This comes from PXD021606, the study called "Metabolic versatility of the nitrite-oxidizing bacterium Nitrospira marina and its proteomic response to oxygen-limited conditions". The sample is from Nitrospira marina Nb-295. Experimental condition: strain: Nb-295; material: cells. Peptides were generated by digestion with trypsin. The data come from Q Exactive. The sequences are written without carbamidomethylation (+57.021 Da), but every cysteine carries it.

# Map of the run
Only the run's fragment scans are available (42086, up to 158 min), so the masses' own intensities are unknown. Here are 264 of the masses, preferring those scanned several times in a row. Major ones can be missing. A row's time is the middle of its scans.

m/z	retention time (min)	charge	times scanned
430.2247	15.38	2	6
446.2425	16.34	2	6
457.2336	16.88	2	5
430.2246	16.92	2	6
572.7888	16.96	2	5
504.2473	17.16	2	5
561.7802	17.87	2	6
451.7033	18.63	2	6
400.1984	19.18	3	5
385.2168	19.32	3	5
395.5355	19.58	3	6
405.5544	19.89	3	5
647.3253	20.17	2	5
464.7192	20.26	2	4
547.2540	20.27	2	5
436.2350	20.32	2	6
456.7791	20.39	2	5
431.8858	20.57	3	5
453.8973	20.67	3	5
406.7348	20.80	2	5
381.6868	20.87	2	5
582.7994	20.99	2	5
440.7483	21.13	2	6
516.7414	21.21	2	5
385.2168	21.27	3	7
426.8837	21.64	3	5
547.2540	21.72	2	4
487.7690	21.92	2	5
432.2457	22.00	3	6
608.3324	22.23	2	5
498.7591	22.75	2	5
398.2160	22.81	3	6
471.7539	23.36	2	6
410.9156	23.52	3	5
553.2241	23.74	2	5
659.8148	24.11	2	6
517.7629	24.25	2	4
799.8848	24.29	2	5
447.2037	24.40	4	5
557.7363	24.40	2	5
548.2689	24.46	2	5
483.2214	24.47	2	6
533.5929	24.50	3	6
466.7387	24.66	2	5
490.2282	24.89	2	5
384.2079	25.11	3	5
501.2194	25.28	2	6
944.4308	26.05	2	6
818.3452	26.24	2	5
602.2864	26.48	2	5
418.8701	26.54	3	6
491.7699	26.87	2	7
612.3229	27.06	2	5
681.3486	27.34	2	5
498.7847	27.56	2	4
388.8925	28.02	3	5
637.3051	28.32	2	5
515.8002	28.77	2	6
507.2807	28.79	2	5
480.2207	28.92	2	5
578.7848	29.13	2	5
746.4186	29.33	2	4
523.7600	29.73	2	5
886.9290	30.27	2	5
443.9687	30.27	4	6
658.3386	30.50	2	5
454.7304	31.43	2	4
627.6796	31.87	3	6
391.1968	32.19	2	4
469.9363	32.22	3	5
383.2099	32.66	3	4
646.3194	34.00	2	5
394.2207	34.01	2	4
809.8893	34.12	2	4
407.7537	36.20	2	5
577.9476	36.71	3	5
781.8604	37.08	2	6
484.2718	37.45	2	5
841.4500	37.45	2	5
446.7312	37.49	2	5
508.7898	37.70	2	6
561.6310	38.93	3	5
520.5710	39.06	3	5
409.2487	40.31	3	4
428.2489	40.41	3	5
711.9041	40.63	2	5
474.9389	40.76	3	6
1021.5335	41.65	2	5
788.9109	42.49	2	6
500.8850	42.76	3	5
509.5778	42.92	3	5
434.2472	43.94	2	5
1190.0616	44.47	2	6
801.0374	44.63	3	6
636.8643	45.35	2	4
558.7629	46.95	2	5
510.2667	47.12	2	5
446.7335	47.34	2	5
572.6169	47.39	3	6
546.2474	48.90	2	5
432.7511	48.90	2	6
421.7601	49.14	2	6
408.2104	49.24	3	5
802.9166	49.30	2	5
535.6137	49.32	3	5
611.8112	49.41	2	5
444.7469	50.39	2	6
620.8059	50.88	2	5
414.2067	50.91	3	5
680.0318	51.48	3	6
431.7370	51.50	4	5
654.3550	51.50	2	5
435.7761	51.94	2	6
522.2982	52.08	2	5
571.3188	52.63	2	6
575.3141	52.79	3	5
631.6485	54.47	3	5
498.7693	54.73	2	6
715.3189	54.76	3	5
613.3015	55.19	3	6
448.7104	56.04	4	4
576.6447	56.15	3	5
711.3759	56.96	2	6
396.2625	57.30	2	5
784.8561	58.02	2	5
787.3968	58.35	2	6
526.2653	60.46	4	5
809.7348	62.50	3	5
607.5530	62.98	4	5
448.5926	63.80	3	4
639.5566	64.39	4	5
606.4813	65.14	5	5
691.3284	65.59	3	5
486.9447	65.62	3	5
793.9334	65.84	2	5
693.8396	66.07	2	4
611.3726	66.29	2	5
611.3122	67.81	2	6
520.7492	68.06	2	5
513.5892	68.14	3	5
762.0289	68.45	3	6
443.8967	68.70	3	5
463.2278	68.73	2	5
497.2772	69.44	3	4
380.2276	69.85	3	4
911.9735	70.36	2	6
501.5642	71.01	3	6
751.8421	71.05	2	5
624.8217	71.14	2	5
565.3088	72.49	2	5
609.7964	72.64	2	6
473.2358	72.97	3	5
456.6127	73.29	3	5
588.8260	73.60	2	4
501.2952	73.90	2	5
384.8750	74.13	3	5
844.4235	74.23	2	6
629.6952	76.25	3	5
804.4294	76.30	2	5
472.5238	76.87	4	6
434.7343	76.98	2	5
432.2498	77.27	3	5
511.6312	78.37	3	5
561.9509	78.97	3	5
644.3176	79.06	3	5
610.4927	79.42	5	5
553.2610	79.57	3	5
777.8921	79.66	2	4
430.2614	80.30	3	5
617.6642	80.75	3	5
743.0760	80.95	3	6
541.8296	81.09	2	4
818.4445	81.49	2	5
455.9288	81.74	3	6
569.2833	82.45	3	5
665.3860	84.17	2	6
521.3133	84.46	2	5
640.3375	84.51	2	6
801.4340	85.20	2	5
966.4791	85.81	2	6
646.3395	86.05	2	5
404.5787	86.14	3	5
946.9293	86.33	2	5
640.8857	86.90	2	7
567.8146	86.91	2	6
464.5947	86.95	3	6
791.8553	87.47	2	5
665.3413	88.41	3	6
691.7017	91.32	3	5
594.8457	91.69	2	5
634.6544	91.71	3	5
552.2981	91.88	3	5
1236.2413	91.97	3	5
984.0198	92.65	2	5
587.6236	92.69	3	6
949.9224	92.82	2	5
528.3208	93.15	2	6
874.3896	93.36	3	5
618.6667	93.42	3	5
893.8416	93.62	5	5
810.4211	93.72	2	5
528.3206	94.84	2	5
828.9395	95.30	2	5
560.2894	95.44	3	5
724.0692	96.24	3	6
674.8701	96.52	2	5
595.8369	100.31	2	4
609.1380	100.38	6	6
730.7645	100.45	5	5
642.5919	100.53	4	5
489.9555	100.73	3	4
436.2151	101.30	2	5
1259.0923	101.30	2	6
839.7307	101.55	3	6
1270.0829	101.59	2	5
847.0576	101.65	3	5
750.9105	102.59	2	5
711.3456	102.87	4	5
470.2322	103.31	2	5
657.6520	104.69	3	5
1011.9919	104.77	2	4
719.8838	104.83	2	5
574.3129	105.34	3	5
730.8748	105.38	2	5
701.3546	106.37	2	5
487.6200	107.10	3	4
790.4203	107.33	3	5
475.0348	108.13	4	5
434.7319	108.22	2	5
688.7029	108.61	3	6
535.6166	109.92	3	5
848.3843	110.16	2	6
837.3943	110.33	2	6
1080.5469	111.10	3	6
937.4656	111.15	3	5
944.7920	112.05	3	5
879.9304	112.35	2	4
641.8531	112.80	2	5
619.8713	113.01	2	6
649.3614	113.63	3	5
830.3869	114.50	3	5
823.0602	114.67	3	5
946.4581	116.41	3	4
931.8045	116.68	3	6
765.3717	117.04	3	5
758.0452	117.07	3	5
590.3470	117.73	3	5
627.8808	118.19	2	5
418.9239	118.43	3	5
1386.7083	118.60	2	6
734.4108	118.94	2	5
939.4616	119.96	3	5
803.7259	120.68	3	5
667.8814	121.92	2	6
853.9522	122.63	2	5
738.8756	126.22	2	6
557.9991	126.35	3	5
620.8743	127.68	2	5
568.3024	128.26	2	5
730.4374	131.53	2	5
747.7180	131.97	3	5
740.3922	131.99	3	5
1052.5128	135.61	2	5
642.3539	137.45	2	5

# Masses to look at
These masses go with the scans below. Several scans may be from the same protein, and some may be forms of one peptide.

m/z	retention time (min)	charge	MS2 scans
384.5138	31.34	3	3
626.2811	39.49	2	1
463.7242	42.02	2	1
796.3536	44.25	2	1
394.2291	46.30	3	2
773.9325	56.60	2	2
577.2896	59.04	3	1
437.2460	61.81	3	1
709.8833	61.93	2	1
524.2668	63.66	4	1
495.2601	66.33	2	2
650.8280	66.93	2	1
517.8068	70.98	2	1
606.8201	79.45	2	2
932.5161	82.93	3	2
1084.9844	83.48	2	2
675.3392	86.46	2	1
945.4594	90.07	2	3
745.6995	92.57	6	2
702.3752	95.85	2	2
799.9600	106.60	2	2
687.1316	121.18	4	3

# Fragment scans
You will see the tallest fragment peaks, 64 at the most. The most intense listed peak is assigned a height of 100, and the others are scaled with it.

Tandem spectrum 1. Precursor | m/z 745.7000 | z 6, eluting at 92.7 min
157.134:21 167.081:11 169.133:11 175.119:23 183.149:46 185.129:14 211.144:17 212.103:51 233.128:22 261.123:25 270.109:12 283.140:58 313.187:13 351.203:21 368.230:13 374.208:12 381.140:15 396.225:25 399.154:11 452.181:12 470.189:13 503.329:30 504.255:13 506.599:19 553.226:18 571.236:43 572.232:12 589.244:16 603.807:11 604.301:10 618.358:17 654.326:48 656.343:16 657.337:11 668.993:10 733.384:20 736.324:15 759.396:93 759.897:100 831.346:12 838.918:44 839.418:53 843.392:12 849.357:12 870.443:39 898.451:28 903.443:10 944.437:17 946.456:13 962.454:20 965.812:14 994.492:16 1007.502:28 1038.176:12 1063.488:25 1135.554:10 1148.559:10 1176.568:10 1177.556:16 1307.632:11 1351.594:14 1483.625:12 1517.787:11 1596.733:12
Ions assigned:
ion	m/z
y1	175.119
PNA internal	283.140
PYL internal	374.208
LPNA internal	396.225
y4	503.329
y8 2+	504.255
y13 3+	506.599
y10 2+	603.807
y5	618.358
y11 2+	654.326
PYLPNA internal	656.343
y6	733.384
y13 2+	759.396
y13 2+ isotope	759.897
y7	870.443
y23 3+	898.451
y8	1007.502
y9	1135.554
y13	1517.787
Putative peptide: GPECTPYLPNAIM(ox)TTNPYVRPDDYGIPITAQHHDDKTVR (probable, 85%)
Source protein: Nitrate oxidoreductase subunit alpha (NSPZN2_180002, A0ABM8RCL4, Nitrospira defluvii)

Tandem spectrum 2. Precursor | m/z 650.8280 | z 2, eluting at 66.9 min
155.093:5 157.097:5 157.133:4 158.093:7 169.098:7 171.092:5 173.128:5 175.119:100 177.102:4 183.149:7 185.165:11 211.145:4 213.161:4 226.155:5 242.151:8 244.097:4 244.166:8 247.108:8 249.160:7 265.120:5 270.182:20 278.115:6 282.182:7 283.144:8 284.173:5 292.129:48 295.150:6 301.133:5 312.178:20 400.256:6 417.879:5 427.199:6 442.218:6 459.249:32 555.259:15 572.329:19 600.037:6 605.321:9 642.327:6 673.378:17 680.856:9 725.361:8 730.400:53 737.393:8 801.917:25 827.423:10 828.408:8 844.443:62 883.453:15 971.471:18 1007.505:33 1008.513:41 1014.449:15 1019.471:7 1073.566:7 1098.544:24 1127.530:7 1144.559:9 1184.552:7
Ions assigned:
ion	m/z
y1-NH3	158.093
y1	175.119
YN internal	278.115
b3	292.129
y2-NH3	295.150
y2	312.178
y3-NH3	442.218
y3	459.249
y4	572.329
y5	673.378
y6	730.400
y7-NH3	827.423
y7	844.443
y8	1007.505
y8 isotope	1008.513
Putative peptide: SGFYNGTIFHR via the M+2 peak (confident, 99%)
Source protein: Peptidyl-prolyl cis-trans isomerase (ppiA, D8PBF9, Nitrospira defluvii)

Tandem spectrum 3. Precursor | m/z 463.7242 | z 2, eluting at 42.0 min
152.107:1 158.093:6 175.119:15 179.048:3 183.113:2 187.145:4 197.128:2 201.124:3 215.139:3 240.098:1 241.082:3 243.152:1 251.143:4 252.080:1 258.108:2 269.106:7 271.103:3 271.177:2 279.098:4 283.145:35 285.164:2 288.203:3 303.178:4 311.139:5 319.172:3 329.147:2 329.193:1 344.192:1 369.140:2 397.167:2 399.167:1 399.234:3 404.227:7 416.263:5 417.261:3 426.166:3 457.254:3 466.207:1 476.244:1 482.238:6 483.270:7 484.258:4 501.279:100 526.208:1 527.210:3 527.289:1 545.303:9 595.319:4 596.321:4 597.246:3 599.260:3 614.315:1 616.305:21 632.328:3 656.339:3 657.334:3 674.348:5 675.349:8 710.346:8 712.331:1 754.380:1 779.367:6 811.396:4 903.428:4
Ions assigned:
ion	m/z
y1-NH3	158.093
y1	175.119
y5 2+	251.143
YD internal	279.098
a2	283.145
y3	303.178
b2	311.139
y4	404.227
b3	426.166
y5-H2O	483.270
y5	501.279
y6	616.305
y7	779.367
Putative peptide: FYDPTAGR (confident, 99%)
Source protein: Lipid A export ATP-binding/permease protein MsbA (msbA, A0A0K2GHZ7, Nitrospira moscoviensis)

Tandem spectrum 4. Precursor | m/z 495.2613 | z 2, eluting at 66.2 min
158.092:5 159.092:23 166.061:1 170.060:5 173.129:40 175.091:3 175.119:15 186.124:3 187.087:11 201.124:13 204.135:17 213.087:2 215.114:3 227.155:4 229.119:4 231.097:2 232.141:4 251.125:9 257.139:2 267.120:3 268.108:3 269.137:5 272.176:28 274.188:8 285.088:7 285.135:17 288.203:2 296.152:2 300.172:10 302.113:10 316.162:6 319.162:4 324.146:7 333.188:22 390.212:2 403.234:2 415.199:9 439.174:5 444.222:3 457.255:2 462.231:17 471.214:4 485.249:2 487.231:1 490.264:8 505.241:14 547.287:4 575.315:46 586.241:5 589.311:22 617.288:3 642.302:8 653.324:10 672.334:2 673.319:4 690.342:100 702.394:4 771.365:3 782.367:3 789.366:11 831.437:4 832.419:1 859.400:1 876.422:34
Ions assigned:
ion	m/z
y1-NH3	158.092
immonium W	159.092
y1	175.119
DI-CO internal	201.124
ET-H2O internal	213.087
y2-NH3	215.114
DI internal	229.119
ET internal	231.097
y2	232.141
a2	272.176
b2	300.172
WD internal	302.113
y3-NH3	316.162
y3	333.188
b3	415.199
y4-H2O	444.222
y4	462.231
y5	575.315
y6-H2O	672.334
y6-NH3	673.319
y6	690.342
y7-NH3	859.400
y7	876.422
Putative peptide: IWDIETGR (probable, 90%)
Source protein: Uncharacterized protein (NIDE3282, D8PI85, Nitrospira defluvii)

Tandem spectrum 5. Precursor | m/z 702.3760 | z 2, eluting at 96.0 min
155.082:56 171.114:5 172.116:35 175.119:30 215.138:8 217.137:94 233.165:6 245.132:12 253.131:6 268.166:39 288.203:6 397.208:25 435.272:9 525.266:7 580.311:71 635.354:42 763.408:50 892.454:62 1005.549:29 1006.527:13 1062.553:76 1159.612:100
Ions assigned:
ion	m/z
PG internal	155.082
GL internal	171.114
y1	175.119
a2	217.137
b2	245.132
IPG internal	268.166
y2	288.203
PGLE internal	397.208
y3	435.272
PGLEQ internal	525.266
y10 2+	580.311
y5	635.354
y6	763.408
y7	892.454
y9	1062.553
y10	1159.612
Putative peptide: MIPGLEQAEFLR (confident, 99%)
Source protein: Methylenetetrahydrofolate--tRNA-(uracil-5-)-methyltransferase TrmFO (trmFO, A0A0K2G6Q1, Nitrospira moscoviensis)

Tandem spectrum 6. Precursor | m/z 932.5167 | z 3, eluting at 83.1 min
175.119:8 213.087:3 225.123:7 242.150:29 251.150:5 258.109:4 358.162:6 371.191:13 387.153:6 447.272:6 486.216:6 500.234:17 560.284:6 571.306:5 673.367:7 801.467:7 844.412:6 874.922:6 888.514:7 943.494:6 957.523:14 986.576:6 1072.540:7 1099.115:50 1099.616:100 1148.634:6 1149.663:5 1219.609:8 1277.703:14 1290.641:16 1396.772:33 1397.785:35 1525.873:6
Ions assigned: -
Putative peptide: no reliable match

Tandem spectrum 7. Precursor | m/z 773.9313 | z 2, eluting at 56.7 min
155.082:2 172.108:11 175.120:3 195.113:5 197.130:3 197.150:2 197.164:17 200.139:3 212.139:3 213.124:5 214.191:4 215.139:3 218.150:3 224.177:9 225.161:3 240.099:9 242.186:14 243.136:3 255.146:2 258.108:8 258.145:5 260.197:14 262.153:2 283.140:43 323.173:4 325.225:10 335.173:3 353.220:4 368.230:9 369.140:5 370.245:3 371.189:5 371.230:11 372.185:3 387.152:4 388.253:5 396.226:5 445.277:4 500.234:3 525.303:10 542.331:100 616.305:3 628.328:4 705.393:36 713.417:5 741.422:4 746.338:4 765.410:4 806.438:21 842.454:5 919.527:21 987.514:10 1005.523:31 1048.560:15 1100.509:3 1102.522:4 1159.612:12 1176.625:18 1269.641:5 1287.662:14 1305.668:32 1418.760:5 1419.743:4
Ions assigned:
ion	m/z
PG internal	155.082
LT-H2O internal	197.130
a2	214.191
LT internal	215.139
b2-H2O	224.177
b2-NH3	225.161
EQ-H2O internal	240.099
b2	242.186
IE internal	243.136
EQ internal	258.108
y2	260.197
PGQ internal	283.140
b3-H2O	353.220
EQE-H2O internal	369.140
y3-H2O	370.245
b3	371.230
EQE internal	387.152
y3	388.253
PGQI internal	396.226
y4	445.277
IEQE internal	500.234
y5-NH3	525.303
y5	542.331
b5	628.328
y6	705.393
a6	713.417
b6	741.422
precursor-NH3 2+	765.410
y7	806.438
b7	842.454
y8	919.527
b8-H2O	987.514
b8	1005.523
y9	1048.560
b10	1159.612
y10	1176.625
b11-H2O	1269.641
b11	1287.662
y11	1305.668
y12	1418.760
Putative peptide: KIEQELTYPGQIK (confident, 99%)
Source protein: Ribonuclease Y (rny, A0ABM8RJZ5, Nitrospira defluvii)

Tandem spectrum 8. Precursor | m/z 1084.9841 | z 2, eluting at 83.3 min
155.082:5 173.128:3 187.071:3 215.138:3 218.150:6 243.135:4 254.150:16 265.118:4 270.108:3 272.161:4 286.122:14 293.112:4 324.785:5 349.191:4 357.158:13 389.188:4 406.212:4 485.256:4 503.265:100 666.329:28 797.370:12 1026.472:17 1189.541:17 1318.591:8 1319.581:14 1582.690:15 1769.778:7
Ions assigned:
ion	m/z
PG internal	155.082
EG internal	187.071
IE-CO internal	215.138
y2	218.150
IE internal	243.135
b3-H2O	254.150
TY internal	265.118
b3	272.161
PGM internal	286.122
YE internal	293.112
y3	349.191
PGMA internal	357.158
y4-NH3	389.188
y4	406.212
y5	503.265
y6	666.329
y7	797.370
y9	1026.472
y10	1189.541
y11	1318.591
y13	1582.690
Putative peptide: SAIEGETYEYTQMYPGMAK (confident, 99%)
Source protein: Rubrerythrin (rbr, A0A0K2GJA4, Nitrospira moscoviensis)

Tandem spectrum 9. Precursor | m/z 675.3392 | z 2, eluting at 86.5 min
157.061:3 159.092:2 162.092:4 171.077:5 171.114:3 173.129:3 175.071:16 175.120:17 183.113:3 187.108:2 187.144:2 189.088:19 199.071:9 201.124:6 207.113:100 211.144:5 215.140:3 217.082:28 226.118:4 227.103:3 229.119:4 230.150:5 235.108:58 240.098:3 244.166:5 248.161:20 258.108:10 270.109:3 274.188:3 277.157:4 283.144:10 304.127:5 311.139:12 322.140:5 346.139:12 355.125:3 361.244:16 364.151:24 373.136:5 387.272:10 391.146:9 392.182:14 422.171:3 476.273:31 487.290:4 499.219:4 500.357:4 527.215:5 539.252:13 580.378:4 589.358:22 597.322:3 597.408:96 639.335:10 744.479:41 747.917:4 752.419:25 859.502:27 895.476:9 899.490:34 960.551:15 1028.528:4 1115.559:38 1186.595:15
Ions assigned: -
Putative peptide: unknown

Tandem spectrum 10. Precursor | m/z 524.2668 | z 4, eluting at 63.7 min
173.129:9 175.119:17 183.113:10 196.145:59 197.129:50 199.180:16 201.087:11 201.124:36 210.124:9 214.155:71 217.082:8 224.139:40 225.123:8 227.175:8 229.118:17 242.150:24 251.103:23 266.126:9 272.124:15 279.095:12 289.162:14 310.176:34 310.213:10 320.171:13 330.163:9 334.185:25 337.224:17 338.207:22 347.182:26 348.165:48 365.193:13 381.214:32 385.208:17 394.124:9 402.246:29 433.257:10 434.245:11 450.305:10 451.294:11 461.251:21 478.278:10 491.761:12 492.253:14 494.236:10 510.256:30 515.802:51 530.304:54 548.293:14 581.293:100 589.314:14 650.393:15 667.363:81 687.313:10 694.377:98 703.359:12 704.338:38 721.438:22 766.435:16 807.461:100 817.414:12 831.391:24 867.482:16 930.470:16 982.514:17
Ions assigned:
ion	m/z
y1	175.119
b2-H2O	210.124
y2	289.162
y5 2+	334.185
b3-H2O	347.182
b3-NH3	348.165
b3	365.193
DYD internal	394.124
y3	402.246
y7 2+	434.245
b4-NH3	461.251
b4	478.278
y8 2+	491.761
y16 4+	492.253
HLQD internal	494.236
y4	530.304
b5-NH3	589.314
y5	667.363
b6-H2O	703.359
b6-NH3	704.338
y6	766.435
y7	867.482
y8	982.514
Putative peptide: QVHLQDYDLDTVHQINR (confident, 99%)
Source protein: Nitrate oxidoreductase subunit alpha (NSPZN2_180002, A0ABM8RCL4, Nitrospira defluvii)

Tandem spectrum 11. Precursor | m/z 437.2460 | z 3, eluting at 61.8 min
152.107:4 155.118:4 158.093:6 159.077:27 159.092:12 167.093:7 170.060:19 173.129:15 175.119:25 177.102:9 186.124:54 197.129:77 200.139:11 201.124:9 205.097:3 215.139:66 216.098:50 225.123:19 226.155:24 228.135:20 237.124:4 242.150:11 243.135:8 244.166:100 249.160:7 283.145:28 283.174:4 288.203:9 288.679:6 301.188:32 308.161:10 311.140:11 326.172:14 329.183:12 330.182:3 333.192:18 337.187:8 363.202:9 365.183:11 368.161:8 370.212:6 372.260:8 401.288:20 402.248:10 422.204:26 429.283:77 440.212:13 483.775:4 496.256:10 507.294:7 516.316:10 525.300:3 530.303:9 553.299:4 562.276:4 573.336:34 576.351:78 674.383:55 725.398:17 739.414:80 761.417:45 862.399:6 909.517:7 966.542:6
Ions assigned:
ion	m/z
a2	215.139
TGG internal	216.098
b2-H2O	225.123
y2-H2O	226.155
GGI internal	228.135
b2	243.135
y2	244.166
GKP internal	283.174
y5 2+	288.679
b3-H2O	326.172
LTGG internal	329.183
FGK internal	333.192
YFG internal	368.161
y6 2+	370.212
y3	372.260
y4	429.283
b5-H2O	440.212
y9 2+	483.775
YFGK internal	496.256
b6-H2O	553.299
y5	576.351
y6	739.414
y8	909.517
y9	966.542
Putative peptide: ELTGGIYFGKPK (confident, 99%)
Source protein: 3-isopropylmalate dehydrogenase (leuB, D8PC07, Nitrospira defluvii)

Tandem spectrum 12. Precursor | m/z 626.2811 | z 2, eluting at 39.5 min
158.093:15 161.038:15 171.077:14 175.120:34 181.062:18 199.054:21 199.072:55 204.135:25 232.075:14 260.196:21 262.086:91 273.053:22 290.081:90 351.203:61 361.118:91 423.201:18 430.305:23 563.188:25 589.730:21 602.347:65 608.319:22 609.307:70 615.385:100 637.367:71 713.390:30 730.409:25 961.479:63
Ions assigned:
ion	m/z
AC internal	232.075
y2	260.196
a2	262.086
b2	290.081
b3	361.118
y4	430.305
y6	602.347
y7-NH3	713.390
y7	730.409
y9	961.479
Putative peptide: CEACQGDGLIK via the M+1 peak (confident, 99%)
Source protein: UvrABC system protein A (uvrA, A0ABN7KMJ2, Nitrospira defluvii)

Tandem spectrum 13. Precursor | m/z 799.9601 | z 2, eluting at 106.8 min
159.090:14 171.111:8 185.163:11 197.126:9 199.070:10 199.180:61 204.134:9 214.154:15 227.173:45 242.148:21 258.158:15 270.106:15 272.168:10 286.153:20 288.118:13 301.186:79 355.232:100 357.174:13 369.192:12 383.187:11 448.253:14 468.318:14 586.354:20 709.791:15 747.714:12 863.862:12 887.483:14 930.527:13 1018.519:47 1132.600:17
Ions assigned: -
Putative peptide: not identified

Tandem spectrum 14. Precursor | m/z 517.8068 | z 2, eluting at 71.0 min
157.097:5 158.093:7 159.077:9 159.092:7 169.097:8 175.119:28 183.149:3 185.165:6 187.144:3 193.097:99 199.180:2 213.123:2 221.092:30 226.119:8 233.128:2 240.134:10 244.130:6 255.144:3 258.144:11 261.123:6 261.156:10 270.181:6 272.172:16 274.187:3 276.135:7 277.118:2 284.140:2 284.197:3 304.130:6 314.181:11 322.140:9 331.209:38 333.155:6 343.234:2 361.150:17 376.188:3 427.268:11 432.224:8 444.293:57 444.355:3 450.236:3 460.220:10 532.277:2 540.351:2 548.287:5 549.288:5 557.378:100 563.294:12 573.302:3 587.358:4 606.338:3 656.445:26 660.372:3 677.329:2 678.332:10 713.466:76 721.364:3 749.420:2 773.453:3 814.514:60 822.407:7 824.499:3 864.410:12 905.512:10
Ions assigned:
ion	m/z
GV internal	157.097
y1-NH3	158.093
TG internal	159.077
y1	175.119
a2	193.097
b2	221.092
TGV-H2O internal	240.134
TGV internal	258.144
GVI internal	270.181
y2	274.187
ILG internal	284.197
b3-H2O	304.130
y3-NH3	314.181
b3	322.140
y3	331.209
b4-H2O	361.150
y4-NH3	427.268
y4	444.293
b5-H2O	460.220
y5-NH3	540.351
y5	557.378
b6-H2O	573.302
y6	656.445
y7	713.466
y8	814.514
Putative peptide: GYTGVILGVR (confident, 99%)
Source protein: Sulfate adenylyltransferase subunit 2 (cysD, A0A0K2G762, Nitrospira moscoviensis)

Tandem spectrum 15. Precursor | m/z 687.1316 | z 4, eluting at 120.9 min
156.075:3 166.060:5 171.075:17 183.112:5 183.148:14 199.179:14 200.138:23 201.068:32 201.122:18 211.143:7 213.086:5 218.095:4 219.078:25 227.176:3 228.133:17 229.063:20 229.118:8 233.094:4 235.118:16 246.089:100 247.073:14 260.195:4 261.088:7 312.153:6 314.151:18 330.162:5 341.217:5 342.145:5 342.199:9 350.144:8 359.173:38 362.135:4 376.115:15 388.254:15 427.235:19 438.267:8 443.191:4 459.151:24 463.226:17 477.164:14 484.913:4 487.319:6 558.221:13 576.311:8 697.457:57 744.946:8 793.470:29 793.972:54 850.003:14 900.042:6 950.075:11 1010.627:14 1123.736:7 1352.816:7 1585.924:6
Ions assigned: -
Putative peptide: unassigned

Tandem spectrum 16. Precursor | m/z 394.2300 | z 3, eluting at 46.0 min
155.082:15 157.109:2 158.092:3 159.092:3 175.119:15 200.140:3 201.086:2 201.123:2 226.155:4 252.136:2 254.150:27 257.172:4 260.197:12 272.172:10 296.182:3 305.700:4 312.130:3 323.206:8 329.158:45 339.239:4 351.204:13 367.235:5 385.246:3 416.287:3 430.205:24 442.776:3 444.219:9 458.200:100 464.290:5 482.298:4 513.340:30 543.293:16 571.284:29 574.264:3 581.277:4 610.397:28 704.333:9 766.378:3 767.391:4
Ions assigned:
ion	m/z
PG internal	155.082
PPG internal	252.136
PGV internal	254.150
y5 2+	257.172
y2	260.197
y6 2+	305.700
b3-NH3	312.130
b3	329.158
PPGV internal	351.204
PGVI internal	367.235
y4	416.287
a4	430.205
b4	458.200
PPGVI internal	464.290
y5	513.340
a5	543.293
b5	571.284
y6	610.397
Putative peptide: RGDELPPGVIK (confident, 99%)
Source protein: DNA-directed RNA polymerase subunit beta (rpoB, A0A0K2GAJ6, Nitrospira moscoviensis)

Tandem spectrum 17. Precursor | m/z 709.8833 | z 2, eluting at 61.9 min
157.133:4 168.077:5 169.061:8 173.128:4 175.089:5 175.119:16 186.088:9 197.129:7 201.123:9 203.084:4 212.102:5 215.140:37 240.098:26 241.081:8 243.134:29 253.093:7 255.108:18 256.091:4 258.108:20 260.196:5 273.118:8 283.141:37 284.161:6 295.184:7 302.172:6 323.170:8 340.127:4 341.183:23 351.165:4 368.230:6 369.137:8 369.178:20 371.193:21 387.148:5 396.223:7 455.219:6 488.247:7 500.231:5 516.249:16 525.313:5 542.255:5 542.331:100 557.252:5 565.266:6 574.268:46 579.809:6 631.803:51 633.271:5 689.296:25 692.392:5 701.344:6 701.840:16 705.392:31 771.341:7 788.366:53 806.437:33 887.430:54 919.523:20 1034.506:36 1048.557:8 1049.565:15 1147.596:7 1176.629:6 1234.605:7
Against scan 7, this peptide measures about 128.10 Da lighter. Recurring here: that scan's y2, y5, y6, y7, y8, y9 and y10. Moved by the same mass: scan 7's b3 to 243.134 (b2 here), b5 to 500.231 (b4 here).
Ions assigned:
ion	m/z
a2	215.140
b2	243.134
y2	260.196
PGQ internal	283.141
EQE-H2O internal	369.137
b3	371.193
EQE internal	387.148
PGQI internal	396.223
b4	500.231
y5-NH3	525.313
y5	542.331
y10-H2O 2+	579.809
y6	705.392
y7	806.437
y8	919.523
y9	1048.557
y10	1176.629
Putative peptide: IEQELTYPGQIK (confident, 99%)
Source protein: Ribonuclease Y (rny, A0ABM8RJZ5, Nitrospira defluvii)

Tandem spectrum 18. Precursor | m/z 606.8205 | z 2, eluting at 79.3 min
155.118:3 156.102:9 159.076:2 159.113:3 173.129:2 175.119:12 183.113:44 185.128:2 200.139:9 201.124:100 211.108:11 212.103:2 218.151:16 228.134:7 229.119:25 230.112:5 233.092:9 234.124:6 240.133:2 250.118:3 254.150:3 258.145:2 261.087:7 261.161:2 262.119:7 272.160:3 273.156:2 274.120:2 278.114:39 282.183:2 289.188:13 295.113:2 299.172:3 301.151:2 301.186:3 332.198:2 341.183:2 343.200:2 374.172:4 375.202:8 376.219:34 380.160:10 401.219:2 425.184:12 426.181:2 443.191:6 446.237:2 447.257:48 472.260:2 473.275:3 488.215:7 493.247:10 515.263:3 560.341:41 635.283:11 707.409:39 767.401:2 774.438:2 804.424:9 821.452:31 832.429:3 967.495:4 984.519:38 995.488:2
Ions assigned:
ion	m/z
AS internal	159.076
LA internal	185.128
y2-H2O	200.139
a2	201.124
b2-H2O	211.108
ASA-H2O internal	212.103
y2	218.151
b2	229.119
ASA internal	230.112
NF-CO internal	234.124
YN-CO internal	250.118
FL internal	261.161
NF internal	262.119
y3-NH3	272.160
YN internal	278.114
y3	289.188
ASAA internal	301.151
FLA internal	332.198
LASA internal	343.200
b3-H2O	374.172
NFL internal	375.202
y4	376.219
YNF internal	425.184
y5	447.257
b4-H2O	488.215
y6	560.341
b5-H2O	635.283
y7	707.409
y8-NH3	804.424
y8	821.452
y9-NH3	967.495
y9	984.519
b9	995.488
Putative peptide: EVYNFLASAAK (confident, 99%)
Source protein: a variant or close relative of Aconitate hydratase A (acnA, A0A0K2G845, Nitrospira moscoviensis)

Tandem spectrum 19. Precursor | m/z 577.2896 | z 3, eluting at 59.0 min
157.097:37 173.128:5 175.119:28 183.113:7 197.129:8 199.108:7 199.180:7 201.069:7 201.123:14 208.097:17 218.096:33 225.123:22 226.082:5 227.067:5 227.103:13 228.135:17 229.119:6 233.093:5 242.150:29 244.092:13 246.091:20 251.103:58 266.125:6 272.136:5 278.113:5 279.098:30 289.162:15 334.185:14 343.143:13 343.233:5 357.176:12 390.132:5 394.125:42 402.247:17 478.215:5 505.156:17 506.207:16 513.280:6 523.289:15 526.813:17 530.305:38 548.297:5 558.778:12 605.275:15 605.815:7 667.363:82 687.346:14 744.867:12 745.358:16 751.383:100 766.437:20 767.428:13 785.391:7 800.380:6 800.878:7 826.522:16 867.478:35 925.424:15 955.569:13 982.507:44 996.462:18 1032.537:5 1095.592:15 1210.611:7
Compared with scan 10, this peptide measures about 364.19 Da lighter. The peaks in common include scan 10's y2, y3, y4, y5, y5 2+, y6, y7 and y8.
Ions assigned:
ion	m/z
y1	175.119
b2-NH3	225.123
b2	242.150
y2-NH3	272.136
y2	289.162
y5 2+	334.185
b3	357.176
DYD internal	394.125
y3	402.247
y4-NH3	513.280
y4	530.305
y9 2+	548.297
y10 2+	605.815
y5	667.363
y11 2+	687.346
y12 2+	744.867
y6	766.437
y13-NH3 2+	800.380
y13-NH3 2+ isotope	800.878
y7	867.478
y8	982.507
y9	1095.592
y10	1210.611
Putative peptide: LQDYDLDTVHQINR (confident, 99%)
Source protein: Nitrate oxidoreductase subunit alpha (NSPZN2_180002, A0ABM8RCL4, Nitrospira defluvii)

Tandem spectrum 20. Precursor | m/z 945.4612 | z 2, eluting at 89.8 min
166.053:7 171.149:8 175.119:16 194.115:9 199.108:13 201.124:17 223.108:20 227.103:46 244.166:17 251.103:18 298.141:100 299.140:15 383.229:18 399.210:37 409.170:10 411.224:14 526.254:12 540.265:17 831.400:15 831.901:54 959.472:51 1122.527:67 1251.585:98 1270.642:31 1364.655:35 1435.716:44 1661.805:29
Ions assigned:
ion	m/z
y1	175.119
EP-CO internal	199.108
a2	201.124
EP internal	227.103
PEA internal	298.141
y3	399.210
PEAI internal	411.224
b5	526.254
PEAIE internal	540.265
y14 2+	831.400
y8	959.472
y9	1122.527
y10	1251.585
y11	1364.655
y12	1435.716
y14	1661.805
Putative peptide: VEPEAIEYGENFISHR (confident, 99%)
Source protein: Nitrate oxidoreductase subunit alpha (NSPZN2_180002, A0ABM8RCL4, Nitrospira defluvii)

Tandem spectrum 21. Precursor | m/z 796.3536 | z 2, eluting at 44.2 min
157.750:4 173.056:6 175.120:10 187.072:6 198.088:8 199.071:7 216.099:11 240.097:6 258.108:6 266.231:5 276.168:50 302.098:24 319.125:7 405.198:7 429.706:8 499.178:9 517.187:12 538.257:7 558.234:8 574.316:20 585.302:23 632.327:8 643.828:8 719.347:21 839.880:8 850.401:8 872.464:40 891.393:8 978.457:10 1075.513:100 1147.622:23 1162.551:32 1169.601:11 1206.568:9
Ions assigned:
ion	m/z
b2	173.056
GE internal	187.072
QS-H2O internal	198.088
QS internal	216.099
EQ-H2O internal	240.097
EQ internal	258.108
b3	302.098
b5-H2O	499.178
b5	517.187
y10 2+	538.257
PGASMN internal	558.234
y5	632.327
y7	850.401
y9	978.457
y10	1075.513
y11	1162.551
Putative peptide: DGEQSPGASMNVE(me)EK (unlikely, 30%); or DGEQSPGASMNVEE(me)K (unlikely, 30%)
The peaks do not settle the modification site.
Source protein: 2-isopropylmalate synthase (leuA, A0A0K2G8K3, Nitrospira moscoviensis), if the peptide is right

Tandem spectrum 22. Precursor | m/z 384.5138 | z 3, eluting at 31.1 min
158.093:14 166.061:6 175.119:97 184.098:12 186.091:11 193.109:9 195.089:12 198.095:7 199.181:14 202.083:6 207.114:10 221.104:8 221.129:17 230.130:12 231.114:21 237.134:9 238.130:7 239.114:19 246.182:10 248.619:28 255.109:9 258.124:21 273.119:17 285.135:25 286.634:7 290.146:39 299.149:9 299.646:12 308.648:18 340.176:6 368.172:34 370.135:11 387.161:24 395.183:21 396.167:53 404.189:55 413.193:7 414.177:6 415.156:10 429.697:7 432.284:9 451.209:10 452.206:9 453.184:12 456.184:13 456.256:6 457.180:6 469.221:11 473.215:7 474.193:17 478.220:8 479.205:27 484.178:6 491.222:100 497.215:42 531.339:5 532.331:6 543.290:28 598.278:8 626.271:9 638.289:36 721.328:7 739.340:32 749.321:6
Ions assigned:
ion	m/z
y1-NH3	158.093
y1	175.119
b3-H2O 2+	198.095
SN internal	202.083
HT-H2O internal	221.104
HT internal	239.114
b4-H2O 2+	248.619
b2-H2O	258.124
y2-NH3	273.119
FH internal	285.135
y2	290.146
y3-NH3	387.161
b3-H2O	395.183
b3-NH3	396.167
y3	404.189
b3	413.193
y7-H2O 2+	429.697
y4-H2O	473.215
y4-NH3	474.193
y4	491.222
b4-NH3	497.215
y5	638.289
y6-H2O	721.328
y6	739.340
Putative peptide: QFHTFSNDR (confident, 99%)
Source protein: Plastocyanin-like domain-containing protein (NITMOv2_3660, A0A0K2GHG0, Nitrospira moscoviensis)

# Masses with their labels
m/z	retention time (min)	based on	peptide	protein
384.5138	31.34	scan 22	QFHTFSNDR	Plastocyanin-like domain-containing protein (A0A0K2GHG0)
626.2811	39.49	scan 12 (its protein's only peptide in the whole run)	CEACQGDGLIK via the M+1 peak	uvrA (rests on one peptide)
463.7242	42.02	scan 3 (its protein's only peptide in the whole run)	FYDPTAGR	msbA (rests on one peptide)
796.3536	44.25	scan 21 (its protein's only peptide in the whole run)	DGEQSPGASMNVE(me)EK (only a guess)	leuA, if the peptide is right (rests on one peptide)
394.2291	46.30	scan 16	RGDELPPGVIK	rpoB
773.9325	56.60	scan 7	KIEQELTYPGQIK	rny
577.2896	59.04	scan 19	LQDYDLDTVHQINR	Nitrate oxidoreductase subunit alpha (A0ABM8RCL4)
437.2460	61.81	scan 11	ELTGGIYFGKPK	leuB
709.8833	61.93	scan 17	IEQELTYPGQIK	rny
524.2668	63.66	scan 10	QVHLQDYDLDTVHQINR	Nitrate oxidoreductase subunit alpha (A0ABM8RCL4)
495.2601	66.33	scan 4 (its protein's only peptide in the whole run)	IWDIETGR	Uncharacterized protein (D8PI85) (rests on one peptide)
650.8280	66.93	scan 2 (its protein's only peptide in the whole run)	SGFYNGTIFHR via the M+2 peak	ppiA (rests on one peptide)
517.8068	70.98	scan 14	GYTGVILGVR	cysD
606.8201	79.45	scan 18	EVYNFLASAAK	a variant or close relative of acnA
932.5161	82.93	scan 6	unknown	-
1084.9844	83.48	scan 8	SAIEGETYEYTQMYPGMAK	rbr
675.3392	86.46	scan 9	unknown	-
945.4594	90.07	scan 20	VEPEAIEYGENFISHR	Nitrate oxidoreductase subunit alpha (A0ABM8RCL4)
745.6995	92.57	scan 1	GPECTPYLPNAIM(ox)TTNPYVRPDDYGIPITAQHHDDKTVR	Nitrate oxidoreductase subunit alpha (A0ABM8RCL4)
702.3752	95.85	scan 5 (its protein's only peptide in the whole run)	MIPGLEQAEFLR	trmFO (rests on one peptide)
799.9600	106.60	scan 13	unknown	-
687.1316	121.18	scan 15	unknown	-

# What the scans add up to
- Scans 1, 10, 19 and 20: 4 peptides of Nitrate oxidoreductase subunit alpha (NSPZN2_180002, A0ABM8RCL4, Nitrospira defluvii). These scans cover residues 488-504, 830-845 and 847-885 of its 1146 residues.
- Scans 7 and 17: 2 peptides of Ribonuclease Y (rny, A0ABM8RJZ5, Nitrospira defluvii). These scans cover residues 499-511 of its 525 residues.